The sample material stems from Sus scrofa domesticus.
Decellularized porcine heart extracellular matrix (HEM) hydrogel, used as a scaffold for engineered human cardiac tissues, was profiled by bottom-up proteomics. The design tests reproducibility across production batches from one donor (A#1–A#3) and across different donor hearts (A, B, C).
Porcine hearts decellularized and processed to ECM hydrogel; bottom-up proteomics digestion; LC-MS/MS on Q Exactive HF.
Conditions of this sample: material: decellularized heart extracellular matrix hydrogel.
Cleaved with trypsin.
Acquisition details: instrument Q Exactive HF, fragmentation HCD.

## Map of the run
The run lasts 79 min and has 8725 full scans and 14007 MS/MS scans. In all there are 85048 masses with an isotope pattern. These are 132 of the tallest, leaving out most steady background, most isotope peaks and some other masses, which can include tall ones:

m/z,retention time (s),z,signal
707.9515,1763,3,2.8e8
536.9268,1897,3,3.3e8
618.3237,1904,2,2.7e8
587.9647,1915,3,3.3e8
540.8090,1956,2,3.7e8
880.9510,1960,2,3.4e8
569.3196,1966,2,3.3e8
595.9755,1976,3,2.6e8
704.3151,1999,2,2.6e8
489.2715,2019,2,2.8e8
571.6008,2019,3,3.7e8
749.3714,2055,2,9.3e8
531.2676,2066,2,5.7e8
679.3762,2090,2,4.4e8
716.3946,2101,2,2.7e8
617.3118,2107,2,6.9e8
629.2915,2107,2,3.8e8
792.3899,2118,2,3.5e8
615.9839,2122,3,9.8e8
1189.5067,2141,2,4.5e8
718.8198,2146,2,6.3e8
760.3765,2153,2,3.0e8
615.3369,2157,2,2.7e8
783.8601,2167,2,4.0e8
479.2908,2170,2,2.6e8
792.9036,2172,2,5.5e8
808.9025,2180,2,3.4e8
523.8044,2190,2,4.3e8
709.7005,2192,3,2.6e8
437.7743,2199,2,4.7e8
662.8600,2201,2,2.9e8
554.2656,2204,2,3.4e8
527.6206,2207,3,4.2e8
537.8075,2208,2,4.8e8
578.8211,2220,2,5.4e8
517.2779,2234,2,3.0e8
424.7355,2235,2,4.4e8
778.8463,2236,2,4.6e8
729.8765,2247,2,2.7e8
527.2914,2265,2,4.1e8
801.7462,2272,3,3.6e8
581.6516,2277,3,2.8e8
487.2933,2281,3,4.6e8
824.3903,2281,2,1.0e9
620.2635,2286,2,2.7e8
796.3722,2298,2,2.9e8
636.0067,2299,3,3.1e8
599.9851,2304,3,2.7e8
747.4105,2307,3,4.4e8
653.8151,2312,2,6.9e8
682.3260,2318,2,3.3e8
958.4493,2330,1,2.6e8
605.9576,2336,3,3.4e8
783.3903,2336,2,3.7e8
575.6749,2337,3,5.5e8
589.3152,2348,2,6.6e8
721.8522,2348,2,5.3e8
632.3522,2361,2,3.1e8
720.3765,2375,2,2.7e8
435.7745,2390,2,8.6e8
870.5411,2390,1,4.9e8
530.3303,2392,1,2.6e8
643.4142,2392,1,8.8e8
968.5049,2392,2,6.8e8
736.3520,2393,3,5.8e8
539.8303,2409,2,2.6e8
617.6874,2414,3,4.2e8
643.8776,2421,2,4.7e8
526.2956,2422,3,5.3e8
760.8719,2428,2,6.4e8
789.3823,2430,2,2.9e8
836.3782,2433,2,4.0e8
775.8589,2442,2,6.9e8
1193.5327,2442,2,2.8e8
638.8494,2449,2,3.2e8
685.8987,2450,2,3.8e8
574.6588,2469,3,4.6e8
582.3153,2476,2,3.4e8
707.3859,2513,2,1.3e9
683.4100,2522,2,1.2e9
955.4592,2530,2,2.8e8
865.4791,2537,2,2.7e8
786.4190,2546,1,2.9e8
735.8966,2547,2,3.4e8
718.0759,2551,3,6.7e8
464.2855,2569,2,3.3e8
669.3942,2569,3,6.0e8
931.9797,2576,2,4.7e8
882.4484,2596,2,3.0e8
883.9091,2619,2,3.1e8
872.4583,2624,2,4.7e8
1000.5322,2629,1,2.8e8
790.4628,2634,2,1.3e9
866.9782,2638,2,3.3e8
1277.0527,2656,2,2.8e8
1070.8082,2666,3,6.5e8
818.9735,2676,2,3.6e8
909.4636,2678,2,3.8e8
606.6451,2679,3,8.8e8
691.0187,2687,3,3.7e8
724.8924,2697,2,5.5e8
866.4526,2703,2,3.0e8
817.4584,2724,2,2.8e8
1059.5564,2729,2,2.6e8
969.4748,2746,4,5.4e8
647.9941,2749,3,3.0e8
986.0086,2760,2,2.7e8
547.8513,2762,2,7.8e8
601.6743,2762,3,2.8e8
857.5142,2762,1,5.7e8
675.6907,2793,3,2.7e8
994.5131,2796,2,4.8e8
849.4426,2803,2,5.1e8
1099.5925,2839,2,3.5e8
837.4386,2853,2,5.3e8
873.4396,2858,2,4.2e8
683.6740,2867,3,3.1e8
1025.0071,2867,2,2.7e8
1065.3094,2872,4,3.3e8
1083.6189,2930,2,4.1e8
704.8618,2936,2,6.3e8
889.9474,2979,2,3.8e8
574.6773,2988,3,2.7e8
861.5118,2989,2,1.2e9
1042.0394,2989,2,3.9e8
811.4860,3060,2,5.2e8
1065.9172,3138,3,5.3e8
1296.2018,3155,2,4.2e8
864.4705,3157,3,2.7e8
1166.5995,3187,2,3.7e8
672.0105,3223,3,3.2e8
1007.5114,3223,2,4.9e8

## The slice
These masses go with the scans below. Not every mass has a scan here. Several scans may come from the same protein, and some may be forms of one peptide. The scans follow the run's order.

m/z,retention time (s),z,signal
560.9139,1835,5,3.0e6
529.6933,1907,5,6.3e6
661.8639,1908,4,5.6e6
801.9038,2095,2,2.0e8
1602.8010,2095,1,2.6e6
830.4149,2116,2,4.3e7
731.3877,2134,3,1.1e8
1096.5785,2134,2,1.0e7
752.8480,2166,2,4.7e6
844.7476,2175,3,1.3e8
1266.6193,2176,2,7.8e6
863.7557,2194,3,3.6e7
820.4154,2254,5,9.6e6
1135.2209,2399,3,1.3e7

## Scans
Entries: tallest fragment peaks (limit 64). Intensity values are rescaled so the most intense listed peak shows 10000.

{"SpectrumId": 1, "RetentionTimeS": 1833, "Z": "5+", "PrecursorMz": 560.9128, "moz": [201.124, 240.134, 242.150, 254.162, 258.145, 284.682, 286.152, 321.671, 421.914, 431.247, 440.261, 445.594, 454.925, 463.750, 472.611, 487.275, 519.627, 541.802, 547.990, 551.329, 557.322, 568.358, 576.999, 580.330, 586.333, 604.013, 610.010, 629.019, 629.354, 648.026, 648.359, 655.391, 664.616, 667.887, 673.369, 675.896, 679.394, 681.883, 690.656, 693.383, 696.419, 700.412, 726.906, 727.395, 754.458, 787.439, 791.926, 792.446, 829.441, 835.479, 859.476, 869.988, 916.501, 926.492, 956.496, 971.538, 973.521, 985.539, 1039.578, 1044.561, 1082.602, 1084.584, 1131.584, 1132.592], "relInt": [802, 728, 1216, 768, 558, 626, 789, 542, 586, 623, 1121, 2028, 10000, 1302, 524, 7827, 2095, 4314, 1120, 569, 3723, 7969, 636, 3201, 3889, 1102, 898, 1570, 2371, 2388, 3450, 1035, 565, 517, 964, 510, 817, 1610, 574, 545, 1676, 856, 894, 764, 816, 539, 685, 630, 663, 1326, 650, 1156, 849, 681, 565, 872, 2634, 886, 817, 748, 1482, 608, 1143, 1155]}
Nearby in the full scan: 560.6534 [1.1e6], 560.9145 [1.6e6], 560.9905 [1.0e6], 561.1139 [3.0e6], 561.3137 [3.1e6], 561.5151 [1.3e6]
Best hit: RREEAPSLRPVAPPISAGGYQPRPAK
How sure: 99%
Source protein: Fibrinogen beta chain (A0A480TMT6)
What each peak is: 201.124 (y2-17); 254.162 (int(RP)); 284.682 (y5^2); 286.152 (b4^2); 321.671 (b5^2); 431.247 (b11^3); 454.925 (b12^3); 487.275 (b13^3); 519.627 (b14^3); 551.329 (y5-17); 557.322 (b15^3); 568.358 (y5); 586.333 (b16^3); 610.010 (b17^3); 629.019 (b18^3); 629.354 (b18^3 isotope); 648.026 (b19^3); 648.359 (b19^3 isotope); 673.369 (b12-17^2); 679.394 (y6-17); 681.883 (b12^2); 696.419 (y6); 835.479 (b15^2); 859.476 (y7); 869.988 (b16-18^2); 916.501 (y8); 956.496 (y9-17); 971.538 (b19^2); 973.521 (y9); 1044.561 (y10); 1131.584 (y11); 1132.592 (y11 isotope)

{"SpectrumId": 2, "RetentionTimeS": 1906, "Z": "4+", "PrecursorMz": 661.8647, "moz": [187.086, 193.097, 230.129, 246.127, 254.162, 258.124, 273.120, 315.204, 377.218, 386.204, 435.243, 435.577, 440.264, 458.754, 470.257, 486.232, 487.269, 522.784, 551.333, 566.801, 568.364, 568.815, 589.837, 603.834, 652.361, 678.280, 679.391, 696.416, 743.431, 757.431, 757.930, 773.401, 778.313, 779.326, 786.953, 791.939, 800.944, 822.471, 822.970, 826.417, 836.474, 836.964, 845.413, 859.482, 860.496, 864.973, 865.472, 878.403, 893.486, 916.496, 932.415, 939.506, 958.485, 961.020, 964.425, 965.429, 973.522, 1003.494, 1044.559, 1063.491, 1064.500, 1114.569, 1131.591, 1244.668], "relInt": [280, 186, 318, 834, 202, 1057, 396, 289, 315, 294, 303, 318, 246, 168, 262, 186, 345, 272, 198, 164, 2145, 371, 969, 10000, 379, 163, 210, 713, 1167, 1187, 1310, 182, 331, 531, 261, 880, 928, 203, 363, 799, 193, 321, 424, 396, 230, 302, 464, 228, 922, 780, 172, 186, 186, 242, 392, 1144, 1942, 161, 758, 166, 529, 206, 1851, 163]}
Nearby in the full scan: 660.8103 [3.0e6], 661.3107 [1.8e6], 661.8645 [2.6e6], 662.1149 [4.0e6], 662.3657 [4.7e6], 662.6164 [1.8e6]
Relative to scan 1, the neutral mass is about 156.10 Da lighter. Recurring here: scan 1's y5, y6, y7, y8, y9, y10 and y11. Shifted by that mass, divided by the ion's charge: that scan's b12^2 to 603.834 (b11^2 here), b13^3 to 435.243 (b12^3 here), b15^2 to 757.431 (b14^2 here), b19^2 to 893.486 (b18^2 here).
Best hit: REEAPSLRPVAPPISAGGYQPRPAK
How sure: 99%
Source protein: Fibrinogen beta chain (A0A480TMT6)
What each peak is: 254.162 (int(RP)); 273.120 (int(SAGG)); 315.204 (y3); 435.243 (b12^3); 435.577 (b12^3 isotope); 458.754 (y8^2); 470.257 (b8^2); 486.232 (b4); 487.269 (y9^2); 522.784 (y10^2); 551.333 (y5-17); 568.364 (y5); 603.834 (b11^2); 652.361 (b12^2); 679.391 (y6-17); 696.416 (y6); 757.431 (b14^2); 757.930 (b14^2 isotope); 791.939 (b15-18^2); 800.944 (b15^2); 859.482 (y7); 864.973 (b17^2); 865.472 (b17^2 isotope); 893.486 (b18^2); 916.496 (y8); 939.506 (b8); 973.522 (y9); 1044.559 (y10); 1114.569 (y11-17); 1131.591 (y11); 1244.668 (y12)

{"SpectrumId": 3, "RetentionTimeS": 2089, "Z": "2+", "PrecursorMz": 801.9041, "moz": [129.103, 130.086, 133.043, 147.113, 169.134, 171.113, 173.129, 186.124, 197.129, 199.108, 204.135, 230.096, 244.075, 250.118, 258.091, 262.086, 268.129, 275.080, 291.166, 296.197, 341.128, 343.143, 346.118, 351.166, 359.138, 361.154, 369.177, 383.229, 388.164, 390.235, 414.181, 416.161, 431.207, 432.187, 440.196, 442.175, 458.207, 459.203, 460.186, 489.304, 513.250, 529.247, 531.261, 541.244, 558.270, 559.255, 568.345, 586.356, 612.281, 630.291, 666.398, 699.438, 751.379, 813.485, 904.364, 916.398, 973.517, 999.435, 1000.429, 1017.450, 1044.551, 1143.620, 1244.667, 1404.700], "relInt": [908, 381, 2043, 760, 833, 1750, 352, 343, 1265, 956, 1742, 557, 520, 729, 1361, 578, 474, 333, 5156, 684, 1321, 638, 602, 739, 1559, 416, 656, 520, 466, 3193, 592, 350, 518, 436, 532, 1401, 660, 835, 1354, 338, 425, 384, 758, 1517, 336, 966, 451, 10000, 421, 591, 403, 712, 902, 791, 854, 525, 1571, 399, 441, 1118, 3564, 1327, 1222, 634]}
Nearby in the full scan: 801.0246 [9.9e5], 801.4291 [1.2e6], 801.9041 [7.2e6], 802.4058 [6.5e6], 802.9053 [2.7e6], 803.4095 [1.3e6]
Best hit: TPC(cam)TVAC(cam)NIPVVSGK
How sure: 99%
Source protein: a variant or close relative of Fibrinogen beta chain (A0A480TMT6)
What each peak is: 129.103 (y1-18); 130.086 (y1-17); 133.043 (imm. C(cam)); 147.113 (y1); 169.134 (int(PV-28)); 171.113 (a2); 186.124 (y2-18); 197.129 (int(PV)); 199.108 (b2); 204.135 (y2); 230.096 (int(PC(cam)-28)); 244.075 (int(C(cam)T-18)); 258.091 (int(PC(cam))); 262.086 (int(C(cam)T)); 275.080 (int(C(cam)N)); 291.166 (y3); 296.197 (int(PVV)); 341.128 (b3-18); 343.143 (int(C(cam)TV-18)); 346.118 (int(AC(cam)N)); 359.138 (b3); 361.154 (int(C(cam)TV)); 383.229 (int(PVVS)); 388.164 (int(C(cam)NI)); 390.235 (y4); 442.175 (b4-18); 458.207 (int(PC(cam)TV)); 459.203 (int(AC(cam)NI)); 460.186 (b4); 489.304 (y5); 529.247 (int(PC(cam)TVA)); 531.261 (a5); 541.244 (b5-18); 559.255 (b5); 568.345 (y6-18); 586.356 (y6); 612.281 (b6-18); 630.291 (b6); 699.438 (y7); 751.379 (y14^2); 813.485 (y8); 904.364 (b8); 973.517 (y9); 999.435 (b9-18); 1000.429 (b9-17); 1017.450 (b9); 1044.551 (y10); 1143.620 (y11); 1244.667 (y12); 1404.700 (y13)

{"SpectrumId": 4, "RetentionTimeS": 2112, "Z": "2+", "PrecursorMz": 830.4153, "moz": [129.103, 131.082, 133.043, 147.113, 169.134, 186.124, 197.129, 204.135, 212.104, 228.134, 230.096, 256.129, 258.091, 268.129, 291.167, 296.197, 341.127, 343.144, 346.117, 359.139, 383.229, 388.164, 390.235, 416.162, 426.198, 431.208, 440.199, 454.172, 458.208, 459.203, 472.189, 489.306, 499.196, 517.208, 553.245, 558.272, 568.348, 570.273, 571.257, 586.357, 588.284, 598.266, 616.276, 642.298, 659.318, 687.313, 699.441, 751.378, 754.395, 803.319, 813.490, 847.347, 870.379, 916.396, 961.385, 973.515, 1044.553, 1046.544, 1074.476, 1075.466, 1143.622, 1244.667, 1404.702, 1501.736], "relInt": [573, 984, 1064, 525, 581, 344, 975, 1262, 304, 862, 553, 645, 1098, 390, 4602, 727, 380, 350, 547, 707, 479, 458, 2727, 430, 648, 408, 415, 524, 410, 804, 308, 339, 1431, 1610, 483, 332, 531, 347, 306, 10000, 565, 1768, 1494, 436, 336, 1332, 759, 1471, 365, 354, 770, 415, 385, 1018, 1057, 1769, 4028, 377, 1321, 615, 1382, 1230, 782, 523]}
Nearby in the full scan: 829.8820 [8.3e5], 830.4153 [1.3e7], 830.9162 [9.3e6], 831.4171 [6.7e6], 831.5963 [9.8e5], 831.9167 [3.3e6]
Relative to scan 3, this peptide measures about 57.02 Da heavier. Shared peaks include scan 3's y7, y8, y9, y10, y11, y12, y13 and y14^2. Shifted by that mass: scan 3's b2 to 256.129, b3 to 416.162, b4 to 517.208, b5 to 616.276, b6 to 687.313.
Best hit: (cam)-TPC(cam)TVAC(cam)NIPVVSGK
How sure: 90%
Source protein: a variant or close relative of Fibrinogen beta chain (A0A480TMT6)
What each peak is: 129.103 (y1-18); 131.082 (a1); 133.043 (imm. C(cam)); 147.113 (y1); 169.134 (int(PV-28)); 186.124 (y2-18); 197.129 (int(PV)); 204.135 (y2); 228.134 (a2); 230.096 (int(PC(cam)-28)); 256.129 (b2); 258.091 (int(PC(cam))); 291.167 (y3); 296.197 (int(PVV)); 341.127 (int(PC(cam)T-18)); 346.117 (int(AC(cam)N)); 359.139 (int(PC(cam)T)); 383.229 (int(PVVS)); 388.164 (a3); 390.235 (y4); 416.162 (b3); 458.208 (int(PC(cam)TV)); 459.203 (int(AC(cam)NI)); 489.306 (y5); 499.196 (b4-18); 517.208 (b4); 568.348 (y6-18); 586.357 (y6); 588.284 (a5); 598.266 (b5-18); 616.276 (b5); 659.318 (a6); 687.313 (b6); 699.441 (y7); 751.378 (y14^2); 813.490 (y8); 847.347 (b7); 961.385 (b8); 973.515 (y9); 1044.553 (y10); 1074.476 (b9); 1143.622 (y11); 1244.667 (y12); 1404.702 (y13)

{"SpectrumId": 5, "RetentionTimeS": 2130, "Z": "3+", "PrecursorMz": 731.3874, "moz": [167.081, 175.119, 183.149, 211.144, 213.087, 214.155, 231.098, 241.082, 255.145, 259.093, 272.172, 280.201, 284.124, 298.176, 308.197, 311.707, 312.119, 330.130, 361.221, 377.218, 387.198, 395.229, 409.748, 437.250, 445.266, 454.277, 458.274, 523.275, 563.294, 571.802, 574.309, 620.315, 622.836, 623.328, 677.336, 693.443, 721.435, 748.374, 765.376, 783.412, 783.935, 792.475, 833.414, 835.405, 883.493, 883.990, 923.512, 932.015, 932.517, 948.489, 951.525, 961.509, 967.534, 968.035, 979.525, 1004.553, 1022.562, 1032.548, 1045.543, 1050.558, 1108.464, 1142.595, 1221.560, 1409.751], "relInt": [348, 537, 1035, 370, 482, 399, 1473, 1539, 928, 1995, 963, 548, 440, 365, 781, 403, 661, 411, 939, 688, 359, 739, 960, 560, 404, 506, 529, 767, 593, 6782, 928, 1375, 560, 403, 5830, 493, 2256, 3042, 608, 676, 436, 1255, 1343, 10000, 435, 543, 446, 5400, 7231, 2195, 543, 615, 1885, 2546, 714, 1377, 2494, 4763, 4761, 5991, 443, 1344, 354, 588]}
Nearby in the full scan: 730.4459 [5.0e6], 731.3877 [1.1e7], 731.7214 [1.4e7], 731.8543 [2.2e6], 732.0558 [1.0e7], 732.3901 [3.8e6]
Best hit: EEAPSLRPVAPPISAGGYQPR
How sure: 99%
Source protein: Fibrinogen beta chain (A0A480TMT6)
What each peak is: 175.119 (y1); 183.149 (int(PI-28)); 211.144 (int(PI)); 231.098 (a2); 241.082 (b2-18); 255.145 (y2-17); 259.093 (b2); 272.172 (y2); 298.176 (int(PSL)); 308.197 (int(PPI)); 312.119 (b3-18); 330.130 (b3); 395.229 (int(PPIS)); 454.277 (int(PSLR)); 523.275 (y10^2); 563.294 (y4); 571.802 (y11^2); 574.309 (b11^2); 620.315 (y5); 622.836 (b12^2); 677.336 (y6); 748.374 (y7); 835.405 (y8); 883.493 (y17^2); 883.990 (y17^2 isotope); 932.015 (y18^2); 932.517 (y18^2 isotope); 948.489 (y9); 951.525 (a9); 961.509 (b9-18); 967.534 (y19^2); 968.035 (y19^2 isotope); 979.525 (b9); 1022.562 (a10); 1032.548 (b10-18); 1045.543 (y10); 1050.558 (b10); 1142.595 (y11); 1409.751 (y14)

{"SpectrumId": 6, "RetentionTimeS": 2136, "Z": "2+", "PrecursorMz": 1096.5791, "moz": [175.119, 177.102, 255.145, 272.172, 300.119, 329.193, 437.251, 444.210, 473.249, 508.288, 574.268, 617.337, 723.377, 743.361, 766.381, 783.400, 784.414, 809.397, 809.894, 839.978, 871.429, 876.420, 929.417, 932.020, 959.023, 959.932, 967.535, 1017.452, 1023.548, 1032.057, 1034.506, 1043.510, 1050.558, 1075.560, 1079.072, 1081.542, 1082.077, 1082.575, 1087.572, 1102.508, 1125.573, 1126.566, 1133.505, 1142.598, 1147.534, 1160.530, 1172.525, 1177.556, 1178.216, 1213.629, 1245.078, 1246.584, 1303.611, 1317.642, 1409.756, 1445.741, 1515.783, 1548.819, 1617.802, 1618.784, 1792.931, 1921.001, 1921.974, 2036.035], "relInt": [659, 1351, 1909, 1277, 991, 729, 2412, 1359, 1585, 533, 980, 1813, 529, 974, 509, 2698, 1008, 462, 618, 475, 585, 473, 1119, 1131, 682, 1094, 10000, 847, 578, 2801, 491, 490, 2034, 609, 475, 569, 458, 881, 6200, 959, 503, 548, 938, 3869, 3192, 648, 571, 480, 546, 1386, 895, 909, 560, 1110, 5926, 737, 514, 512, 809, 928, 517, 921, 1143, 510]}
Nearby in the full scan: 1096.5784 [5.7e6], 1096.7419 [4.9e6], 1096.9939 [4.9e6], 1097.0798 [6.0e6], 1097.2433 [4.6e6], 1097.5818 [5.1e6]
Same neutral mass as scan 5, in a different charge state and at about the same time. The peaks in common include scan 5's b10, y1, y2, y11, y14, y18^2 and y19^2.
Best hit: EEAPSLRPVAPPISAGGYQPR
How sure: 99%
Source protein: Fibrinogen beta chain (A0A480TMT6)
What each peak is: 175.119 (y1); 255.145 (y2-17); 272.172 (y2); 766.381 (b7-17); 783.400 (b7); 839.978 (y16^2); 932.020 (y18^2); 959.023 (y19-17^2); 967.535 (y19^2); 1023.548 (y20-17^2); 1032.057 (y20^2); 1050.558 (b10); 1087.572 (prec-18^2); 1125.573 (y11-17); 1142.598 (y11); 1213.629 (y12); 1409.756 (y14); 1548.819 (y15-17); 1792.931 (b18); 1921.001 (b19)

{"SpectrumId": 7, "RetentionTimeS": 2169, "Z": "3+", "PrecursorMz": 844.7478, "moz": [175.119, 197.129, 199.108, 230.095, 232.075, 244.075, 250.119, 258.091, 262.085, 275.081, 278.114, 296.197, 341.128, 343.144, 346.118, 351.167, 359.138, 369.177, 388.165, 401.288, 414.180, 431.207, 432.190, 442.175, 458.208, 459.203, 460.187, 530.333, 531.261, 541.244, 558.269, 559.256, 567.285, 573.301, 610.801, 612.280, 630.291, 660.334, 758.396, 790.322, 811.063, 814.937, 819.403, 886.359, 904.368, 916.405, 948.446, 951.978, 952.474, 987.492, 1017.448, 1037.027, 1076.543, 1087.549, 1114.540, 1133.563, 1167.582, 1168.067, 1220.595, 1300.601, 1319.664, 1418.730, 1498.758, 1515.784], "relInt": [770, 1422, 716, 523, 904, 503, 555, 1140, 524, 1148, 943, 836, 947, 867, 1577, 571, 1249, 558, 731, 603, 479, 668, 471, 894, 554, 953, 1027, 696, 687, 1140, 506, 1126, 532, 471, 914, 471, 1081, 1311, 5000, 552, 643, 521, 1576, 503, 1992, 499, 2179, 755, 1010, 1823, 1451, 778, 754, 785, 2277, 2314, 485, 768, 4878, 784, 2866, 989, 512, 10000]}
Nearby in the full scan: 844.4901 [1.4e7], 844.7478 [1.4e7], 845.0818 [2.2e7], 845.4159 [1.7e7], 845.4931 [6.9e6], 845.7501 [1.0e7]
Against scan 3, the neutral mass is about 929.43 Da heavier. Recurring here: scan 3's b2, b3, b4, b5, b6, b8 and b9. Moved by the same mass: scan 3's y1 to 1076.543 (y8 here), y2 to 1133.563 (y9 here), y3 to 1220.595 (y10 here), y4 to 1319.664 (y11 here), y5 to 1418.730 (y12 here).
Best hit: TPC(cam)TVAC(cam)NIPVVSGKEC(cam)EEIIR
How sure: 98%
Source protein: a variant or close relative of Fibrinogen beta chain (A0A480TMT6)
What each peak is: 175.119 (y1); 197.129 (int(PV)); 199.108 (b2); 230.095 (int(PC(cam)-28)); 232.075 (int(AC(cam))); 244.075 (int(C(cam)T-18)); 258.091 (int(PC(cam))); 262.085 (int(C(cam)T)); 275.081 (int(C(cam)N)); 296.197 (int(PVV)); 341.128 (b3-18); 346.118 (int(AC(cam)N)); 359.138 (b3); 388.165 (int(C(cam)NI)); 401.288 (y3); 432.190 (a4); 442.175 (b4-18); 458.208 (int(PC(cam)TV)); 459.203 (int(AC(cam)NI)); 460.187 (b4); 530.333 (y4); 531.261 (a5); 541.244 (b5-18); 559.256 (b5); 567.285 (y9^2); 610.801 (y10^2); 612.280 (b6-18); 630.291 (b6); 660.334 (y11^2); 758.396 (y13^2); 790.322 (b7); 811.063 (y21^3); 814.937 (y14^2); 819.403 (y6); 886.359 (b8-18); 904.368 (b8); 948.446 (y7); 951.978 (y16^2); 952.474 (y16^2 isotope); 987.492 (y17^2); 1017.448 (b9); 1037.027 (y18^2); 1076.543 (y8); 1087.549 (y19^2); 1133.563 (y9); 1220.595 (y10); 1319.664 (y11); 1418.730 (y12); 1498.758 (y13-17); 1515.784 (y13)

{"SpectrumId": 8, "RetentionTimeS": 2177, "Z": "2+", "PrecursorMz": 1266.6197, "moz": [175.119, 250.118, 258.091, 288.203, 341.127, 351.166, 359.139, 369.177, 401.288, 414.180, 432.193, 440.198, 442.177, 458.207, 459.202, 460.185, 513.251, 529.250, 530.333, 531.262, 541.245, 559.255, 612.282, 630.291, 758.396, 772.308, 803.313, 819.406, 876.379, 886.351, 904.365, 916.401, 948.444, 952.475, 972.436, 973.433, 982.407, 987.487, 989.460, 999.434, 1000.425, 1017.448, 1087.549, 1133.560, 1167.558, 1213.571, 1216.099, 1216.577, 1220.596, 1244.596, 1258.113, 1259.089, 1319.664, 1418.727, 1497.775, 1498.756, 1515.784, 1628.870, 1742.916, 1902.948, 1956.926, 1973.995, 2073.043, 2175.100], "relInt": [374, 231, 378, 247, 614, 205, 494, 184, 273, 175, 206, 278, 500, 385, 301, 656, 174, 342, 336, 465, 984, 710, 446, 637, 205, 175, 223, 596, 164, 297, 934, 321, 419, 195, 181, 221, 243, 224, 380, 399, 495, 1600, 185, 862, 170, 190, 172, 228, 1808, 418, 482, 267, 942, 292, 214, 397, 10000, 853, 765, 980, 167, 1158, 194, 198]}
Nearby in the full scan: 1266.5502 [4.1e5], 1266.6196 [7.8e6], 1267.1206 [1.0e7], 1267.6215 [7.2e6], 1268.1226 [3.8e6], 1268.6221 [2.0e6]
The same neutral mass as scan 7, in a different charge state and at about the same time. Recurring here: scan 7's y9, y10, y11, y12, y13, y13^2, y17^2 and y19^2.
Best hit: TPC(cam)TVAC(cam)NIPVVSGKEC(cam)EEIIR
How sure: 99%
Source protein: a variant or close relative of Fibrinogen beta chain (A0A480TMT6)
What each peak is: 175.119 (y1); 258.091 (int(PC(cam))); 288.203 (y2); 341.127 (b3-18); 359.139 (b3); 401.288 (y3); 432.193 (a4); 442.177 (b4-18); 458.207 (int(PC(cam)TV)); 459.202 (int(AC(cam)NI)); 460.185 (b4); 530.333 (y4); 531.262 (a5); 541.245 (b5-18); 559.255 (b5); 612.282 (b6-18); 630.291 (b6); 758.396 (y13^2); 772.308 (b7-18); 819.406 (y6); 886.351 (b8-18); 904.365 (b8); 948.444 (y7); 987.487 (y17^2); 989.460 (a9); 999.434 (b9-18); 1000.425 (b9-17); 1017.448 (b9); 1087.549 (y19^2); 1133.560 (y9); 1167.558 (y20^2); 1213.571 (b11); 1216.099 (y21^2); 1220.596 (y10); 1258.113 (prec-17^2); 1319.664 (y11); 1418.727 (y12); 1497.775 (y13-18); 1498.756 (y13-17); 1515.784 (y13); 1628.870 (y14); 1742.916 (y15); 1902.948 (y16); 1973.995 (y17); 2073.043 (y18)

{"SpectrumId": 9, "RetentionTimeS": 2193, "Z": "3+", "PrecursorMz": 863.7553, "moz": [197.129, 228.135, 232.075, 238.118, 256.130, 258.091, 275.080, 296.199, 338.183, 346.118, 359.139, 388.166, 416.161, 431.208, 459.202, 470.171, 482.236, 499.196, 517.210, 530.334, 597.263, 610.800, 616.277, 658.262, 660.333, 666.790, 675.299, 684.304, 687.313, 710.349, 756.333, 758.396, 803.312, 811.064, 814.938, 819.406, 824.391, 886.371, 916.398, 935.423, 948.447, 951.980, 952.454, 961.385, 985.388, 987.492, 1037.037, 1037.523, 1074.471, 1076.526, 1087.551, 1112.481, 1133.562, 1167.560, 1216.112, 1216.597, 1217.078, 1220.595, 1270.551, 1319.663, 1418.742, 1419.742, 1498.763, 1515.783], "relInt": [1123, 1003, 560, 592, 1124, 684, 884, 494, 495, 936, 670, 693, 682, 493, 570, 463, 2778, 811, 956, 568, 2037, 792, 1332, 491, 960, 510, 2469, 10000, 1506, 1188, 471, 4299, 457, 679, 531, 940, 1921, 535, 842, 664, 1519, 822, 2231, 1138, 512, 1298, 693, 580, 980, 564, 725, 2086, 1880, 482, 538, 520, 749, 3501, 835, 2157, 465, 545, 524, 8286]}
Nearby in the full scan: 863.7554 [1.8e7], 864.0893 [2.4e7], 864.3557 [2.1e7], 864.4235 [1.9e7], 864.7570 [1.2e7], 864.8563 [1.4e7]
Compared with scan 8, the neutral mass is about 57.02 Da heavier. The peaks in common include scan 8's y10, y11, y12, y13, y13^2, y17^2, y19^2 and y20^2. Moved by the same mass: that scan's b3 to 416.161, b4 to 517.210, b5 to 616.277, b6 to 687.313, b8 to 961.385.
Best hit: (cam)-TPC(cam)TVAC(cam)NIPVVSGKEC(cam)EEIIR
How sure: 70%
Source protein: a variant or close relative of Fibrinogen beta chain (A0A480TMT6), if the peptide is right
What each peak is: 197.129 (int(PV)); 228.135 (a2); 232.075 (int(AC(cam))); 238.118 (b2-18); 256.130 (b2); 258.091 (int(PC(cam))); 275.080 (int(C(cam)N)); 296.199 (int(PVV)); 346.118 (int(AC(cam)N)); 359.139 (int(PC(cam)T)); 388.166 (a3); 416.161 (b3); 459.202 (int(AC(cam)NI)); 499.196 (b4-18); 517.210 (b4); 530.334 (y4); 610.800 (y10^2); 616.277 (b5); 660.333 (y11^2); 687.313 (b6); 758.396 (y13^2); 811.064 (y21^3); 814.938 (y14^2); 819.406 (y6); 948.447 (y7); 951.980 (y16^2); 961.385 (b8); 987.492 (y17^2); 1037.037 (y18^2); 1074.471 (b9); 1087.551 (y19^2); 1133.562 (y9); 1167.560 (y20^2); 1220.595 (y10); 1319.663 (y11); 1418.742 (y12); 1419.742 (y12 isotope); 1498.763 (y13-17); 1515.783 (y13)

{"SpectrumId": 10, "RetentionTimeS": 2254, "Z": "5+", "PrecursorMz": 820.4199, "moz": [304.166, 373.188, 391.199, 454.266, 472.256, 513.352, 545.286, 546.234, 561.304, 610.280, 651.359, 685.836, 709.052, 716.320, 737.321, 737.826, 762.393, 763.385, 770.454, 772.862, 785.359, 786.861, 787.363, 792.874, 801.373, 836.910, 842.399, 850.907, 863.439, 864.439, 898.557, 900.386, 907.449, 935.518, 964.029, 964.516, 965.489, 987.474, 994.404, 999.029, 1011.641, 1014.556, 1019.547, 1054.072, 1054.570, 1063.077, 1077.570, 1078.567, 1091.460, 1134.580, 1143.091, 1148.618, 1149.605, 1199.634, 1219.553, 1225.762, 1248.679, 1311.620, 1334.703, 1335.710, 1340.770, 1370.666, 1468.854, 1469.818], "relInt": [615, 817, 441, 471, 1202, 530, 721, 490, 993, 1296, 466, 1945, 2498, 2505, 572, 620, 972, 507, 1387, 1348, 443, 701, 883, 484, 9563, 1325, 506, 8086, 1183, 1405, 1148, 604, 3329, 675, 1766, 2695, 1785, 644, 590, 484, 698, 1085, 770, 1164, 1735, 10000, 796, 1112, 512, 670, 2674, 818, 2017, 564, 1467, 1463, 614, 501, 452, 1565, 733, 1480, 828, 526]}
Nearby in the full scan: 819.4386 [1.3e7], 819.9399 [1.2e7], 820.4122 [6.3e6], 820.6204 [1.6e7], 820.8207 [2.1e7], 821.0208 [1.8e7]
Best hit: KPPDAGGC(cam)LHADPDLGVLC(cam)PTGC(cam)QLQDTLLKQERPIK
How sure: 90%
Source protein: Fibrinogen beta chain (A0A480TMT6)
What each peak is: 373.188 (int(VLC(cam))); 513.352 (y4); 610.280 (b12^2); 709.052 (y18^3); 716.320 (b14^2); 762.393 (y19^3); 770.454 (y6); 772.862 (b15^2); 801.373 (b16^2); 842.399 (b17-17^2); 850.907 (b17^2); 898.557 (y7); 907.449 (b18^2); 935.518 (y15^2); 964.029 (y16^2); 987.474 (b19^2); 1011.641 (y8); 1014.556 (y17^2); 1054.072 (y18-18^2); 1054.570 (y18-17^2); 1063.077 (y18^2); 1134.580 (y19-17^2); 1143.091 (y19^2); 1199.634 (y20^2); 1219.553 (b12); 1225.762 (y10); 1468.854 (y12)

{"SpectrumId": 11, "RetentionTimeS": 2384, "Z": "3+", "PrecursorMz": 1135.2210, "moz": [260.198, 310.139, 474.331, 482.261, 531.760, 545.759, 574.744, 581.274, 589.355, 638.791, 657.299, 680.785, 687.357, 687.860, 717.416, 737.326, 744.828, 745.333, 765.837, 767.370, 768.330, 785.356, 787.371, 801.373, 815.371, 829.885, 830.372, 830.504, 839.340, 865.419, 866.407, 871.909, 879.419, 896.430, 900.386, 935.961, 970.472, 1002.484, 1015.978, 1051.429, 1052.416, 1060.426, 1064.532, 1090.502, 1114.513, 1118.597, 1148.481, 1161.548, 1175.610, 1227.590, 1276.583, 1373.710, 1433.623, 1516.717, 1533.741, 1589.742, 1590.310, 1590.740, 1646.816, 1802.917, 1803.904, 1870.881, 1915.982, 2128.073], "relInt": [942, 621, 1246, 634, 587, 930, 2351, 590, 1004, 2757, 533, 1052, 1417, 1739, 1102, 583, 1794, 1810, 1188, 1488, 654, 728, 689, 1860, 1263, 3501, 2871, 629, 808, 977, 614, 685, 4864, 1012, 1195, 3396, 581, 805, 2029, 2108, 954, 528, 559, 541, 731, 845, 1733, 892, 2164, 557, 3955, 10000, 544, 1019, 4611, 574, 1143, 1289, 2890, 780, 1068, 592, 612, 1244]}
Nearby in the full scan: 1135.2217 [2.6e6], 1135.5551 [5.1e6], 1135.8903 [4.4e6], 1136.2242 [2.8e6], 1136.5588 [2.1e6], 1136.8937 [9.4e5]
Best hit: KPPDAGGC(cam)LH(cam)ADPDLGVLC(cam)PTGC(cam)QLQDTLLK
How sure: 65%
Also possible: (cam)-KPPDAGGC(cam)LHADPDLGVLC(cam)PTGC(cam)QLQDTLLK [10%]
Source protein: Fibrinogen beta chain (A0A480TMT6), if the peptide is right
What each peak is for the first candidate: 260.198 (y2); 310.139 (int(PPD)); 474.331 (y4); 482.261 (int(PDLGV)); 545.759 (b10^2); 581.274 (b11^2); 589.355 (y5); 638.791 (b12^2); 657.299 (int(PTGC(cam)QL)); 687.357 (y12^2); 687.860 (y12^2 isotope); 717.416 (y6); 744.828 (b14^2); 745.333 (b14^2 isotope); 767.370 (y13^2); 801.373 (b15^2); 829.885 (b16^2); 830.504 (y7); 879.419 (b17^2); 896.430 (b9); 935.961 (b18^2); 1015.978 (b19^2); 1064.532 (y19^2); 1090.502 (b10); 1118.597 (y9); 1161.548 (b11); 1175.610 (y10); 1276.583 (b12); 1373.710 (y12); 1516.717 (y13-17); 1533.741 (y13); 1589.742 (y29^2); 1646.816 (y14); 1802.917 (y16); 1915.982 (y17); 2128.073 (y19)

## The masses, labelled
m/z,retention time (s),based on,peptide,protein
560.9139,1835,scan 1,RREEAPSLRPVAPPISAGGYQPRPAK,Fibrinogen beta chain (A0A480TMT6)
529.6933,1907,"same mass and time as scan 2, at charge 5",REEAPSLRPVAPPISAGGYQPRPAK,Fibrinogen beta chain (A0A480TMT6)
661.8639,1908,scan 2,REEAPSLRPVAPPISAGGYQPRPAK,Fibrinogen beta chain (A0A480TMT6)
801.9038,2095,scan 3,TPC(cam)TVAC(cam)NIPVVSGK,a variant or close relative of Fibrinogen beta chain (A0A480TMT6)
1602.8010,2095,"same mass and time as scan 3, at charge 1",TPC(cam)TVAC(cam)NIPVVSGK,a variant or close relative of Fibrinogen beta chain (A0A480TMT6)
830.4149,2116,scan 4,(cam)-TPC(cam)TVAC(cam)NIPVVSGK,a variant or close relative of Fibrinogen beta chain (A0A480TMT6)
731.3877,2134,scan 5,EEAPSLRPVAPPISAGGYQPR,Fibrinogen beta chain (A0A480TMT6)
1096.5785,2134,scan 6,EEAPSLRPVAPPISAGGYQPR,Fibrinogen beta chain (A0A480TMT6)
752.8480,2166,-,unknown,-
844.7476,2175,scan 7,TPC(cam)TVAC(cam)NIPVVSGKEC(cam)EEIIR,a variant or close relative of Fibrinogen beta chain (A0A480TMT6)
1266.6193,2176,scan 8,TPC(cam)TVAC(cam)NIPVVSGKEC(cam)EEIIR,a variant or close relative of Fibrinogen beta chain (A0A480TMT6)
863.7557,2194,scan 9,(cam)-TPC(cam)TVAC(cam)NIPVVSGKEC(cam)EEIIR (uncertain),"a variant or close relative of Fibrinogen beta chain (A0A480TMT6), if the peptide is right"
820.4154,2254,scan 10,KPPDAGGC(cam)LHADPDLGVLC(cam)PTGC(cam)QLQDTLLKQERPIK,Fibrinogen beta chain (A0A480TMT6)
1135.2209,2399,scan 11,KPPDAGGC(cam)LH(cam)ADPDLGVLC(cam)PTGC(cam)QLQDTLLK (uncertain),"Fibrinogen beta chain (A0A480TMT6), if the peptide is right"

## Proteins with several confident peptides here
- Scans 1, 2, 3, 4, 5, 6, 7, 8 and 10: 6 peptides of Fibrinogen beta chain (A0A480TMT6) or of its close relatives. Scans 9 and 11 may belong here too.